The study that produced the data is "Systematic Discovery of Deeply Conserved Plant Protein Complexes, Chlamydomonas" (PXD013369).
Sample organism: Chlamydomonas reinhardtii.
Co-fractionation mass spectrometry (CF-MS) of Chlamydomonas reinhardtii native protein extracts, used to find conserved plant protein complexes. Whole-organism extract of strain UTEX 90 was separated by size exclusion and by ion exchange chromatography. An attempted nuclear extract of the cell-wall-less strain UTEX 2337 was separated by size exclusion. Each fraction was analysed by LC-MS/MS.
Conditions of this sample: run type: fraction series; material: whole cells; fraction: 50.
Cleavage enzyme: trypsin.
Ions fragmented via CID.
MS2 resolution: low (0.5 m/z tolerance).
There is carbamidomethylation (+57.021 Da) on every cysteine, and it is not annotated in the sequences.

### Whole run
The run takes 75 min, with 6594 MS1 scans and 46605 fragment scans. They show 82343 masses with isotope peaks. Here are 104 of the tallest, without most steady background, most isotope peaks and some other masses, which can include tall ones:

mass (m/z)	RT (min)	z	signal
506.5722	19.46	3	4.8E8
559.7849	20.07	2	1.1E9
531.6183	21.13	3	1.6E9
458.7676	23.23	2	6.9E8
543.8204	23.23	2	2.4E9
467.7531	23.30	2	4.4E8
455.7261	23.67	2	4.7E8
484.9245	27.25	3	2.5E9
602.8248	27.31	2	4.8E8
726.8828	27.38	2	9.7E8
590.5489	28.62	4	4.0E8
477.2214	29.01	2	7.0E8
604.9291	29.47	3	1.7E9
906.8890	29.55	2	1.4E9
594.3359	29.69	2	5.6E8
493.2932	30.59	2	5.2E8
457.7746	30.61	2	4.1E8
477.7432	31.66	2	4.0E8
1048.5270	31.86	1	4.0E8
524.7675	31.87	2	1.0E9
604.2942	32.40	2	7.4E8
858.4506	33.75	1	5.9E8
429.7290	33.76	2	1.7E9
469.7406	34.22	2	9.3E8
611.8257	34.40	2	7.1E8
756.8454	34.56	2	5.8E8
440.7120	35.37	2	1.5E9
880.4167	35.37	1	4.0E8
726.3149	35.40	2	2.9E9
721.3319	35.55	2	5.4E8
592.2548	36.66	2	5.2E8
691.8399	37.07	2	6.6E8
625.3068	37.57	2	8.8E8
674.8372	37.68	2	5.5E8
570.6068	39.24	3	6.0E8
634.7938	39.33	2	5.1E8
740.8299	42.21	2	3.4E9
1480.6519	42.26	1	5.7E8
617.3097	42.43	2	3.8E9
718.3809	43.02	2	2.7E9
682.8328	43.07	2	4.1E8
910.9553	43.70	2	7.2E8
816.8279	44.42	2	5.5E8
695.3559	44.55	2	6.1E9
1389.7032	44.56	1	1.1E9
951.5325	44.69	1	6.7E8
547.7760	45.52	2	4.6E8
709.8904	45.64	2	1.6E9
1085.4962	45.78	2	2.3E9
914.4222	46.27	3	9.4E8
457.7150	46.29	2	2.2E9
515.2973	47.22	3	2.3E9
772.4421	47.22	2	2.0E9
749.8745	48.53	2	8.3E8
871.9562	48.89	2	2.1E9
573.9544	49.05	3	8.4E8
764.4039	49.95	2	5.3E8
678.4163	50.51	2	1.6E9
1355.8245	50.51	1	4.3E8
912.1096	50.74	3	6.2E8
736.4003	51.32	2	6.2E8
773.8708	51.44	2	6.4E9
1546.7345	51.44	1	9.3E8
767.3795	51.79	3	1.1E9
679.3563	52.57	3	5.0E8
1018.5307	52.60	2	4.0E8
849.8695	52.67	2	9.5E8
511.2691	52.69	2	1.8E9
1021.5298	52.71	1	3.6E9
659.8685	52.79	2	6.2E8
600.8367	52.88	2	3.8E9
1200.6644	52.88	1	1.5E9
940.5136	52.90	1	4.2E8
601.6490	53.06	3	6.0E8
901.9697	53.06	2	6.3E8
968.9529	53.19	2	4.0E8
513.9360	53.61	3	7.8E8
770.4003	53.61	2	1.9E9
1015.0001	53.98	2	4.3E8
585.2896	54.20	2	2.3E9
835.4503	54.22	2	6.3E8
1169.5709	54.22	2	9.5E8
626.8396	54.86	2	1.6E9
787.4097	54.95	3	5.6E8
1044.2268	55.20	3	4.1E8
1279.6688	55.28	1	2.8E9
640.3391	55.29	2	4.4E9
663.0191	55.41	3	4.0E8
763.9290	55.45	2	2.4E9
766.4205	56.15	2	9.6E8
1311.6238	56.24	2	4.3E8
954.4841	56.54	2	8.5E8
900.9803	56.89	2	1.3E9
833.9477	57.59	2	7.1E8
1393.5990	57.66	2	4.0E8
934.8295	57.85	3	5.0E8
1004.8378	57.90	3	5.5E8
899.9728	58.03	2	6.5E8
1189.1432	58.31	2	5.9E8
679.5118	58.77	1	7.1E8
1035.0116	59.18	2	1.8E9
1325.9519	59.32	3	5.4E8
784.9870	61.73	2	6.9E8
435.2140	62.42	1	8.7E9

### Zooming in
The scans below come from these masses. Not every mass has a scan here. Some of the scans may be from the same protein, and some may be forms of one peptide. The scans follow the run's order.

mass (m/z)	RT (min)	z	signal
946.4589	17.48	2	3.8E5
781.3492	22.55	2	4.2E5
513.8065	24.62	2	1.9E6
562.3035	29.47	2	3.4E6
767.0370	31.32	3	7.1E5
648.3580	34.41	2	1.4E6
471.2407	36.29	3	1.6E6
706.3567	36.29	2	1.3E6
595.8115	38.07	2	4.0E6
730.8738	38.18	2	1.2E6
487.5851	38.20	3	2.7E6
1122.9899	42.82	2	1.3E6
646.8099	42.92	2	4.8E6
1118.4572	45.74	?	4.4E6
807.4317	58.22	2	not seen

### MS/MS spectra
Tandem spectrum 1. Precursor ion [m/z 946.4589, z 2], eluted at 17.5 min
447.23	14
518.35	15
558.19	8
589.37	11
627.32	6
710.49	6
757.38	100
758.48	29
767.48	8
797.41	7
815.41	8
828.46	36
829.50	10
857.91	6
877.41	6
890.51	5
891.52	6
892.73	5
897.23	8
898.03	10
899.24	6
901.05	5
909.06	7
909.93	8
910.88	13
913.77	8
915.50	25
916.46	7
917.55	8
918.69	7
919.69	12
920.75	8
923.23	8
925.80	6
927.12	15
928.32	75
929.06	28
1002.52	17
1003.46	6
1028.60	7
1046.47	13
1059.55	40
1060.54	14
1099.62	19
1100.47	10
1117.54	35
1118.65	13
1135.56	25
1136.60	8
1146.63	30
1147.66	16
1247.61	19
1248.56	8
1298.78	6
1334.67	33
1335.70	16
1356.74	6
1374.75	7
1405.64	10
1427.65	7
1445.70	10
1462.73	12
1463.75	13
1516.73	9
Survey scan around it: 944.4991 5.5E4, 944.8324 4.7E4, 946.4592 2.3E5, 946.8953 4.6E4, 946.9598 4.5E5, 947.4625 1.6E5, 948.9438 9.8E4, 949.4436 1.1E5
Shortlist:
  VTSAAGASTSGSSAPAAAAGSGR, 99%
Source protein: Uncharacterized protein (CHLRE_06g278147v5, A0A2K3DP04)
Ion assignments: 447.23 (y5); 518.35 (y6); 558.19 (b7); 589.37 (y7); 627.32 (b8-18); 757.38 (y9); 758.48 (y9 13C); 767.48 (y19^2+); 815.41 (b10-18); 828.46 (y10); 829.50 (y10 13C); 890.51 (b11); 915.50 (y11); 916.46 (y11 13C); 1002.52 (y12); 1003.46 (y12 13C); 1046.47 (b13-18); 1059.55 (y13); 1060.54 (y13 13C); 1117.54 (b14-18); 1118.65 (b14-18 13C); 1135.56 (b14); 1136.60 (b14 13C); 1146.63 (y14); 1147.66 (y14 13C); 1247.61 (y15); 1248.56 (y15 13C); 1334.67 (y16); 1335.70 (y16 13C); 1356.74 (b17-18); 1374.75 (b17); 1405.64 (y17); 1427.65 (b18-18); 1445.70 (b18); 1462.73 (y18); 1463.75 (y18 13C); 1516.73 (b19)

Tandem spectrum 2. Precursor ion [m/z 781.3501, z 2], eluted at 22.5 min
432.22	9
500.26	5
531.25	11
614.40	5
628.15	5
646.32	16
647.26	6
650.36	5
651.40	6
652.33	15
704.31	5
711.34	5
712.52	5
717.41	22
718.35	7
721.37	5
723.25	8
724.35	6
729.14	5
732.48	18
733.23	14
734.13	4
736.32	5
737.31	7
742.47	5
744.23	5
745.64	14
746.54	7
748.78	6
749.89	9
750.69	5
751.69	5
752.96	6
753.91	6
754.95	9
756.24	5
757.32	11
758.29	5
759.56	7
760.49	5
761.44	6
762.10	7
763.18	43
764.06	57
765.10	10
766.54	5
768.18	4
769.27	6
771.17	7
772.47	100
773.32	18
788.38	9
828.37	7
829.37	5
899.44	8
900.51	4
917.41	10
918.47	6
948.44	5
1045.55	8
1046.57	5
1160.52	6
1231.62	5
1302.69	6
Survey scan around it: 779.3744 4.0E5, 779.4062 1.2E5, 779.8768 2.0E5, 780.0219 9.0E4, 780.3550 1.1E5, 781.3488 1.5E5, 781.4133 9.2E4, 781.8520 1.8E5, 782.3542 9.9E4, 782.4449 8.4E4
Shortlist:
  QMAADQEAADVQER, 99%
Source protein: Cilia- and flagella-associated protein 53 (CFAP53, A8IRJ7)
Ion assignments: 432.22 (y3); 500.26 (b5-17); 531.25 (y4); 628.15 (b6-17); 646.32 (y5); 647.26 (y5 13C); 717.41 (y6); 718.35 (y6 13C); 756.24 (b7-18); 757.32 (b7-17); 758.29 (b7-17 13C); 772.47 (prec-18^2+); 788.38 (y7); 828.37 (b8-17); 829.37 (b8-17 13C); 917.41 (y8); 918.47 (y8 13C); 1045.55 (y9); 1046.57 (y9 13C); 1160.52 (y10); 1231.62 (y11); 1302.69 (y12)

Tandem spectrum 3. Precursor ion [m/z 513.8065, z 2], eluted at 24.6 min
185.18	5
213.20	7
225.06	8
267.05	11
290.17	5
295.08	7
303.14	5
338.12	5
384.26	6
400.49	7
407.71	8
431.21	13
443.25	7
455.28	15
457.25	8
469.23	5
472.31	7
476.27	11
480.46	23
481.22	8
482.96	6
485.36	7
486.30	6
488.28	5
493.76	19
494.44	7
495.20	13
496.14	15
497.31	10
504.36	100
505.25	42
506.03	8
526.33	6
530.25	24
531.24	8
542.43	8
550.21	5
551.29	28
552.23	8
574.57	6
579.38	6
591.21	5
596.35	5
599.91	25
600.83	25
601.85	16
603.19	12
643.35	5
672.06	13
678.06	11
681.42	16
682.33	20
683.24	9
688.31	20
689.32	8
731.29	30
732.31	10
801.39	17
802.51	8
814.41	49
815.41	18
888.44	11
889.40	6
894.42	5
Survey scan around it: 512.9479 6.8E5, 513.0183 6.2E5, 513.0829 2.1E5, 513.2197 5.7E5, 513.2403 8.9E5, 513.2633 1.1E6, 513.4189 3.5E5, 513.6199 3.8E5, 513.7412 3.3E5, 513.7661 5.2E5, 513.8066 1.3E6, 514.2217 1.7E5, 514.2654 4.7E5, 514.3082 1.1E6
Shortlist:
  IVGNLVQQR, 99%
Source protein: Cilia- and flagella-associated protein 53 (CFAP53, A8IRJ7)
Ion assignments: 185.18 (a2); 213.20 (b2); 303.14 (y2); 384.26 (b4); 407.71 (y7^2+); 431.21 (y3); 457.25 (y8^2+); 504.36 (prec-18^2+); 530.25 (y4); 531.24 (y4 13C); 579.38 (b6-17); 596.35 (b6); 643.35 (y5); 814.41 (y7); 815.41 (y7 13C)

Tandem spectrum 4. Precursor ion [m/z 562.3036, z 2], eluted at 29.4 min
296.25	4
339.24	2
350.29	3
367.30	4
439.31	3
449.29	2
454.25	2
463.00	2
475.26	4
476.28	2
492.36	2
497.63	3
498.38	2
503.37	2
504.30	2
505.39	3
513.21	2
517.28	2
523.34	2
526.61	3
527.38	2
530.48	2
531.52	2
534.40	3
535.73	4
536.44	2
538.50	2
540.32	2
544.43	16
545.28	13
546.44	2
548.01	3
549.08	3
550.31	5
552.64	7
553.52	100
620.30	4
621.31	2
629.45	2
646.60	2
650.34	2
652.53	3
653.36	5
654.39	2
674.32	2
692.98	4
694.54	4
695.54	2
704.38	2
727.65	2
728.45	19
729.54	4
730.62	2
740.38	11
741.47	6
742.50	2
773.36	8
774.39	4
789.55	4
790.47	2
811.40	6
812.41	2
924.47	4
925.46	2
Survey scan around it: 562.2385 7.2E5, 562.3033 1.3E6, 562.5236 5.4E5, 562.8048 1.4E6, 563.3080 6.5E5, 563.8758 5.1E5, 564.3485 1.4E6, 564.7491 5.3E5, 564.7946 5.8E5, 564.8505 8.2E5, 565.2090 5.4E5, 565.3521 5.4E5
Shortlist:
  QALASTLYEK, 99%
Source protein: Cilia- and flagella-associated protein 53 (CFAP53, A8IRJ7)
Ion assignments: 296.25 (b3-17); 367.30 (b4-17); 439.31 (y3); 454.25 (b5-17); 553.52 (prec-18^2+); 653.36 (y5); 654.39 (y5 13C); 740.38 (y6); 741.47 (y6 13C); 811.40 (y7); 812.41 (y7 13C); 924.47 (y8); 925.46 (y8 13C)

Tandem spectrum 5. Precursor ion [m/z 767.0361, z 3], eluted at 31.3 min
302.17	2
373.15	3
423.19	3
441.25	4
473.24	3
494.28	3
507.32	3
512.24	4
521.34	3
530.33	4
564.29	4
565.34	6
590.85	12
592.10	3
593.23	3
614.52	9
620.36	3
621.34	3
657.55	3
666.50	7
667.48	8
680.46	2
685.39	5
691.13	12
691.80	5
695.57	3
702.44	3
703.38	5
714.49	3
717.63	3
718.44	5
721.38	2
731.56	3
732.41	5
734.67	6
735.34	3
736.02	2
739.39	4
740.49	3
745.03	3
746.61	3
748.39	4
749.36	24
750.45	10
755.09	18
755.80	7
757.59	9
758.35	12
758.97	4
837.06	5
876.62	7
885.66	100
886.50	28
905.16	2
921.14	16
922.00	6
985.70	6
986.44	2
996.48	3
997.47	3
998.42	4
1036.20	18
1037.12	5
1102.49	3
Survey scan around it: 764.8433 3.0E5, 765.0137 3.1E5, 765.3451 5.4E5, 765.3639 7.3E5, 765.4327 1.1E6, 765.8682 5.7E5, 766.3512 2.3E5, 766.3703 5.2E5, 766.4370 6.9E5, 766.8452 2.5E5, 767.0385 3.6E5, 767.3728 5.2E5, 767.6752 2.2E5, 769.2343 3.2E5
Shortlist:
  EVTEAPGPHLAEIDEHTPNSR, 90%
Source protein: Survival protein SurE-like phosphatase/nucleotidase domain-containing protein (CHLRE_10g436500v5, A8IGE2)
Ion assignments: 302.17 (a3); 441.25 (b4-18); 473.24 (y4); 512.24 (b5-18); 530.33 (b5); 614.52 (y17^3+); 691.13 (y19^3+ or y12^2+); 837.06 (y15^2+); 885.66 (y16^2+); 921.14 (y17^2+); 1036.20 (y19^2+); 1102.49 (b11)

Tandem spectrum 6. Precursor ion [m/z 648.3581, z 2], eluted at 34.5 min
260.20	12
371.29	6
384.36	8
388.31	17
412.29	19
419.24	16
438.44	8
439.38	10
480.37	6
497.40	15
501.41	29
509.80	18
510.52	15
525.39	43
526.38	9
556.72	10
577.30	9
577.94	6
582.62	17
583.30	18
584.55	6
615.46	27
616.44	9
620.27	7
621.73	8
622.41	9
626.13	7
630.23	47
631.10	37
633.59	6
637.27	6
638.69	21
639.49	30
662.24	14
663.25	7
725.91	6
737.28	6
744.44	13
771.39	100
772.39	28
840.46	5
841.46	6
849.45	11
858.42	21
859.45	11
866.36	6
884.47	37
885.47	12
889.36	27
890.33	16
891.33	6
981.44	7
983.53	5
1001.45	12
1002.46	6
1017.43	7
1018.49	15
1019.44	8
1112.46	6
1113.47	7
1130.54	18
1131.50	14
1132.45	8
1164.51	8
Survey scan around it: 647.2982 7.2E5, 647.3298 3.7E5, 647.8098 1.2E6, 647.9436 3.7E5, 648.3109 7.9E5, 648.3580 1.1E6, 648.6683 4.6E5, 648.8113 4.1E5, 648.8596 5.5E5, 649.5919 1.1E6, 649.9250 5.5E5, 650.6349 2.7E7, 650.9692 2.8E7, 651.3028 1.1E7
Shortlist:
  AALGVLPGQEAGGR, 90%
Source protein: Survival protein SurE-like phosphatase/nucleotidase domain-containing protein (CHLRE_10g436500v5, A8IGE2)
Ion assignments: 384.36 (a5); 412.29 (b5); 497.40 (a6); 525.39 (b6); 526.38 (b6 13C); 577.30 (y12^2+); 622.41 (b7); 639.49 (prec-18^2+); 771.39 (y8); 772.39 (y8 13C); 866.36 (y9-18); 884.47 (y9); 885.47 (y9 13C); 983.53 (y10)

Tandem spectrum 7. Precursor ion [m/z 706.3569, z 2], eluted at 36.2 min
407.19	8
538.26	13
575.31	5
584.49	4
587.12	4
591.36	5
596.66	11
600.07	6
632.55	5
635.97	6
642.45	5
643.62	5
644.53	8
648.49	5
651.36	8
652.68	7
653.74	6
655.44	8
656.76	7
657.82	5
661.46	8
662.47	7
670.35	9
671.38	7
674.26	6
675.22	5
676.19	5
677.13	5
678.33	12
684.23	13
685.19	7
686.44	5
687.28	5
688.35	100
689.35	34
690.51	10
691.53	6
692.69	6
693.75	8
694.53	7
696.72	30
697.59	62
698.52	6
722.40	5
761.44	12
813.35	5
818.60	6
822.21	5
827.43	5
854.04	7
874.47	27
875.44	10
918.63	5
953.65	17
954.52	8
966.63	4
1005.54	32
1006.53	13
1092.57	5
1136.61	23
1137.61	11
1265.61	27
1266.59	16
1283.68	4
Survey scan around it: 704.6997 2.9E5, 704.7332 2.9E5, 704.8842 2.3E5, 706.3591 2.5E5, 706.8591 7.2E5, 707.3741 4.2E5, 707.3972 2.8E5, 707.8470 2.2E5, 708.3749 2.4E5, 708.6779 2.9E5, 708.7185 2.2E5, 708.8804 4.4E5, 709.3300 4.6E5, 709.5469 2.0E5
Shortlist:
  YREQLALMMEK, 99%
Source protein: Cilia- and flagella-associated protein 53 (CFAP53, A8IRJ7)
Ion assignments: 407.19 (y3); 538.26 (y4); 651.36 (y5); 697.59 (prec-18^2+); 722.40 (y6); 761.44 (b6); 874.47 (b7); 875.44 (b7 13C); 1005.54 (b8); 1006.53 (b8 13C); 1092.57 (y9); 1136.61 (b9); 1137.61 (b9 13C); 1265.61 (b10); 1266.59 (b10 13C)

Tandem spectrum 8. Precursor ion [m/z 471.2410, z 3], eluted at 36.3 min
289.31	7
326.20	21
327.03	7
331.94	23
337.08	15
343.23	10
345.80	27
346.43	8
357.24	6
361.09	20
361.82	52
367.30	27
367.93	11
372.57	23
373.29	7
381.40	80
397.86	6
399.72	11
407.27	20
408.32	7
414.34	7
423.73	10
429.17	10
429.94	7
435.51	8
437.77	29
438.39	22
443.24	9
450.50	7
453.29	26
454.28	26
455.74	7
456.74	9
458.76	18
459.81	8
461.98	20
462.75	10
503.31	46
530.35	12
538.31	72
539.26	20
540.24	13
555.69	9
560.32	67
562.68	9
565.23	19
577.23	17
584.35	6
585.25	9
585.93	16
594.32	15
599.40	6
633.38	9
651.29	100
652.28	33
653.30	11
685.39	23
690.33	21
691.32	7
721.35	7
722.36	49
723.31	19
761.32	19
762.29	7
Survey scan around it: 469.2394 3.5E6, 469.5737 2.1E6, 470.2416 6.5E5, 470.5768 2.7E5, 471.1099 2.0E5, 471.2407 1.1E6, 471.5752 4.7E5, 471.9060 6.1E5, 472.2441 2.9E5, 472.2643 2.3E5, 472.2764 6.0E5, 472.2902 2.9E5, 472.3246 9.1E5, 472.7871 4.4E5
The same neutral mass as scan 7, in a different charge state and at about the same time. Shared peaks include scan 7's b6, y3, y4, y5 and y6.
Shortlist:
  YREQLALMMEK, 99%
Source protein: Cilia- and flagella-associated protein 53 (CFAP53, A8IRJ7)
Ion assignments: 289.31 (b4^2+); 326.20 (y5^2+); 345.80 (b5^2+); 361.82 (y6^2+); 381.40 (b6^2+); 407.27 (y3); 408.32 (y3 13C); 437.77 (b7^2+); 503.31 (b8^2+); 538.31 (y4); 539.26 (y4 13C); 577.23 (b4); 633.38 (b10^2+); 651.29 (y5); 652.28 (y5 13C); 690.33 (b5); 691.32 (b5 13C); 722.36 (y6); 723.31 (y6 13C); 761.32 (b6); 762.29 (b6 13C)

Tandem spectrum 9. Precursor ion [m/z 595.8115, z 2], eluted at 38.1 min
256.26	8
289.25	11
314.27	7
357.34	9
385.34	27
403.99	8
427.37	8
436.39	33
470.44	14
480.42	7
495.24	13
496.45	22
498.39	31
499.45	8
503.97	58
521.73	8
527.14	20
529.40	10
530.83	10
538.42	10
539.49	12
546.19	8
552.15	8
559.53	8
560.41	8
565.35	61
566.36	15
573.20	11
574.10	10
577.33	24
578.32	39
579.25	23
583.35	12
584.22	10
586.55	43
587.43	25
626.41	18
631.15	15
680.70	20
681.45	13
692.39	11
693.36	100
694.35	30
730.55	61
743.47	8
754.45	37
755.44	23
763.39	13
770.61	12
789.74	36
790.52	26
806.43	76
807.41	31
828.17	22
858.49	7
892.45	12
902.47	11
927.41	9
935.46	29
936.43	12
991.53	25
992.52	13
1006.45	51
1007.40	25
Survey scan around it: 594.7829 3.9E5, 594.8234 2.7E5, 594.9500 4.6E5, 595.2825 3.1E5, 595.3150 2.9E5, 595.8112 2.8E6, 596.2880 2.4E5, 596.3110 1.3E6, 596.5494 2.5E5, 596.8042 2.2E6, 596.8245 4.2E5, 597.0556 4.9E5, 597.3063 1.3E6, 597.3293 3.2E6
Shortlist:
  LAAELQEFNR, 99%
Source protein: Cilia- and flagella-associated protein 53 (CFAP53, A8IRJ7)
Ion assignments: 256.26 (b3); 289.25 (y2); 357.34 (a4); 385.34 (b4); 403.99 (y6^2+); 436.39 (y3); 480.42 (b5-18); 498.39 (b5); 499.45 (b5 13C); 503.97 (y8^2+); 539.49 (y9^2+); 565.35 (y4); 566.36 (y4 13C); 586.55 (prec-18^2+); 626.41 (b6); 693.36 (y5); 694.35 (y5 13C); 806.43 (y6); 807.41 (y6 13C); 902.47 (b8); 935.46 (y7); 936.43 (y7 13C); 1006.45 (y8); 1007.40 (y8 13C)

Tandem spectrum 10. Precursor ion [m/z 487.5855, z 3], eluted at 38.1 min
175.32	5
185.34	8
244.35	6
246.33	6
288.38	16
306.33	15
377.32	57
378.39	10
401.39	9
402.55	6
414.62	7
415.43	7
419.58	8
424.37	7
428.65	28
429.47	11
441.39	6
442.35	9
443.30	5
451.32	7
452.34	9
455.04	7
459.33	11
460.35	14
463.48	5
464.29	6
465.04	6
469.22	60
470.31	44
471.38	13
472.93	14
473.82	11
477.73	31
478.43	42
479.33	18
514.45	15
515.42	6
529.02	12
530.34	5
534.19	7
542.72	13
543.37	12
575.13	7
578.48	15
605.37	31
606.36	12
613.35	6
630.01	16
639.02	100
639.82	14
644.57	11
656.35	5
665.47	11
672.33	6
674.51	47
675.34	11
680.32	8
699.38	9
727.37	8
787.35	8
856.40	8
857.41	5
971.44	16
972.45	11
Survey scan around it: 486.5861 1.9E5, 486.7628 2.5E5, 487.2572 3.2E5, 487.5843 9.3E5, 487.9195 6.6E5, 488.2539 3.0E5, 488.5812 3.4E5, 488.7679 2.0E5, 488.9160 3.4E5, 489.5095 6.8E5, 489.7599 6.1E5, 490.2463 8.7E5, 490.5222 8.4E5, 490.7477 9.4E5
Shortlist:
  LADKLDAEDLAMR, 99%
Source protein: Cilia- and flagella-associated protein 53 (CFAP53, A8IRJ7)
Ion assignments: 175.32 (y1); 185.34 (b2); 306.33 (y2); 377.32 (y3); 378.39 (y3 13C); 477.73 (b9-18^2+ or b9-17^2+); 542.72 (b10^2+); 578.48 (b11^2+); 605.37 (y5); 606.36 (y5 13C); 639.02 (y11^2+); 656.35 (b6); 665.47 (y12-18^2+); 674.51 (y12^2+); 727.37 (b7); 856.40 (b8); 857.41 (b8 13C); 971.44 (b9); 972.45 (b9 13C)

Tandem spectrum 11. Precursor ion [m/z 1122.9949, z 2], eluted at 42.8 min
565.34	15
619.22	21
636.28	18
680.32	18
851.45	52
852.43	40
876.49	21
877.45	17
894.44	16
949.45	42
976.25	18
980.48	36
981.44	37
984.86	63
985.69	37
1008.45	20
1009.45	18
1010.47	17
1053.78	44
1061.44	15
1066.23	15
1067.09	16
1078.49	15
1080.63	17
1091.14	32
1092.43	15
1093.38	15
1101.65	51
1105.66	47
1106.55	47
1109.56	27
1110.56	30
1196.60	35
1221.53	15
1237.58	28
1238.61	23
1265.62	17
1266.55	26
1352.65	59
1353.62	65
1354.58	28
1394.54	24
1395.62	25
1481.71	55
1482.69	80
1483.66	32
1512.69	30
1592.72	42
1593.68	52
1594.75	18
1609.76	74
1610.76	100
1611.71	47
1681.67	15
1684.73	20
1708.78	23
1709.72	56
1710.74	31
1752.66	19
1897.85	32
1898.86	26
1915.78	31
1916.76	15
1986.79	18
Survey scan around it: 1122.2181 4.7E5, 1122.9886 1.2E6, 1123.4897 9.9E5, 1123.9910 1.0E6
Shortlist:
  NYAGMVQEDQEEGNDAYALK, 99%
Source protein: Survival protein SurE-like phosphatase/nucleotidase domain-containing protein (CHLRE_10g436500v5, A8IGE2)
Ion assignments: 565.34 (y5); 619.22 (b6-17); 636.28 (b6); 680.32 (y6); 851.45 (y8); 876.49 (b8-17); 980.48 (y9); 1008.45 (b9); 1066.23 (y19^2+); 1109.56 (y10); 1237.58 (y11); 1238.61 (y11 13C); 1265.62 (b11); 1352.65 (y12); 1394.54 (b12); 1395.62 (b12 13C); 1481.71 (y13); 1609.76 (y14); 1708.78 (y15)

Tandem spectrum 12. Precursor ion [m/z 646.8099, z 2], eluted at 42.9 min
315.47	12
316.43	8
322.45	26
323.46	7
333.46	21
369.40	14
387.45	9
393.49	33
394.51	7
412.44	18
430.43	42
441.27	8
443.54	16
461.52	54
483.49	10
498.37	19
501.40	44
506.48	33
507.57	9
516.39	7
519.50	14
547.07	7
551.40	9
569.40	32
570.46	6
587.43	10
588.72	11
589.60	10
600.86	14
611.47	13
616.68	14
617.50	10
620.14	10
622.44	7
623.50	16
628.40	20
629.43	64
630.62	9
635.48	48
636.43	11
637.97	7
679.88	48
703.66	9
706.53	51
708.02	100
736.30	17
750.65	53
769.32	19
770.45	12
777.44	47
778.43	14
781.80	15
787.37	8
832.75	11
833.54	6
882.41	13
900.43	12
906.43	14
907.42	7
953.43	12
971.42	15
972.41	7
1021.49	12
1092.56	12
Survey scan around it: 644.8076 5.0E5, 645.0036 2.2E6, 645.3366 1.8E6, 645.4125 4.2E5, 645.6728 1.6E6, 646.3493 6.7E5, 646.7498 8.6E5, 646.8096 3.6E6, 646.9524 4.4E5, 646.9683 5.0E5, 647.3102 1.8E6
Shortlist:
  EAADEAAELAFR, 99%
Source protein: Cilia- and flagella-associated protein 53 (CFAP53, A8IRJ7)
Ion assignments: 322.45 (y2); 369.40 (b4-18); 387.45 (b4); 393.49 (y3); 394.51 (y3 13C); 498.37 (b5-18); 506.48 (y4); 507.57 (y4 13C); 516.39 (b5); 547.07 (y10^2+); 569.40 (b6-18); 570.46 (b6-18 13C); 587.43 (b6); 635.48 (y5); 636.43 (y5 13C); 637.97 (prec-18^2+); 706.53 (y6); 769.32 (b8-18); 777.44 (y7); 778.43 (y7 13C); 787.37 (b8); 882.41 (b9-18); 900.43 (b9); 906.43 (y8); 907.42 (y8 13C); 971.42 (b10); 972.41 (b10 13C); 1021.49 (y9); 1092.56 (y10)

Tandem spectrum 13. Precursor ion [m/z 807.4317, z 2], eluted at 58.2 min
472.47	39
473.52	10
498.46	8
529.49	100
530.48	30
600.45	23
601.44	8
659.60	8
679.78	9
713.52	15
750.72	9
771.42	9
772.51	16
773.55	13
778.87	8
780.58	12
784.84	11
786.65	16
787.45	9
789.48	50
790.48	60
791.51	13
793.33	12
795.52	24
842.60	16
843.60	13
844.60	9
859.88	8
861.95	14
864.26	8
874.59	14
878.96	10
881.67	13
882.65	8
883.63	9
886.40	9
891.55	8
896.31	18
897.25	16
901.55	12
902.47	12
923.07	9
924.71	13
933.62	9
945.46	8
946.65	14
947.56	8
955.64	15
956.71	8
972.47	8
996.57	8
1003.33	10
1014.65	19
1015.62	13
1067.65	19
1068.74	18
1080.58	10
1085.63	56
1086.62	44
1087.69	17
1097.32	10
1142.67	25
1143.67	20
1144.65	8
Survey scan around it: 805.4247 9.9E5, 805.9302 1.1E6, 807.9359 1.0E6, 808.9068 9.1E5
Shortlist:
  AMLETLLELAGPAER, 99%
Source protein: Uncharacterized protein (CHLRE_09g407250v5, A8J7T3)
Ion assignments: 472.47 (y4); 473.52 (y4 13C); 529.49 (y5); 530.48 (y5 13C); 600.45 (y6); 601.44 (y6 13C); 659.60 (b6); 713.52 (y7); 772.51 (b7); 842.60 (y8); 883.63 (b8-18); 901.55 (b8); 955.64 (y9); 956.71 (y9 13C); 1014.65 (b9); 1015.62 (b9 13C); 1067.65 (b10-18); 1068.74 (y10); 1085.63 (b10); 1086.62 (b10 13C); 1142.67 (b11); 1143.67 (b11 13C)

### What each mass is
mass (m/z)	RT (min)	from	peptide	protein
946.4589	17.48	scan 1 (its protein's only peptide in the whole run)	VTSAAGASTSGSSAPAAAAGSGR	Uncharacterized protein (A0A2K3DP04) (rests on one peptide)
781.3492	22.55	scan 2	QMAADQEAADVQER	CFAP53
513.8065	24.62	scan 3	IVGNLVQQR	CFAP53
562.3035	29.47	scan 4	QALASTLYEK	CFAP53
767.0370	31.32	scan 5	EVTEAPGPHLAEIDEHTPNSR	Survival protein SurE-like phosphatase/nucleotidase domain-containing protein (A8IGE2)
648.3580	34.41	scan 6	AALGVLPGQEAGGR	Survival protein SurE-like phosphatase/nucleotidase domain-containing protein (A8IGE2)
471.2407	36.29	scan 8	YREQLALMMEK	CFAP53
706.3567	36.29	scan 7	YREQLALMMEK	CFAP53
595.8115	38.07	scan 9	LAAELQEFNR	CFAP53
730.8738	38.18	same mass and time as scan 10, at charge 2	LADKLDAEDLAMR	CFAP53
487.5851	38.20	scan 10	LADKLDAEDLAMR	CFAP53
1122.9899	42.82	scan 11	NYAGMVQEDQEEGNDAYALK	Survival protein SurE-like phosphatase/nucleotidase domain-containing protein (A8IGE2)
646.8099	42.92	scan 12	EAADEAAELAFR	CFAP53
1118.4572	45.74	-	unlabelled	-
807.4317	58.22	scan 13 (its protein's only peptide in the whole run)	AMLETLLELAGPAER	Uncharacterized protein (A8J7T3) (rests on one peptide)

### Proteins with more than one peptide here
- Scans 2, 3, 4, 7, 8, 9, 10 and 12: 7 peptides of Cilia- and flagella-associated protein 53 (CFAP53, A8IRJ7). These scans cover residues 49-57, 76-88, 121-130, 240-253, 259-268, 296-307 and 317-327 of its 482 residues.
- Scans 5, 6 and 11: 3 peptides of Survival protein SurE-like phosphatase/nucleotidase domain-containing protein (CHLRE_10g436500v5, A8IGE2). These scans cover residues 161-174, 216-236 and 240-259 of its 311 residues.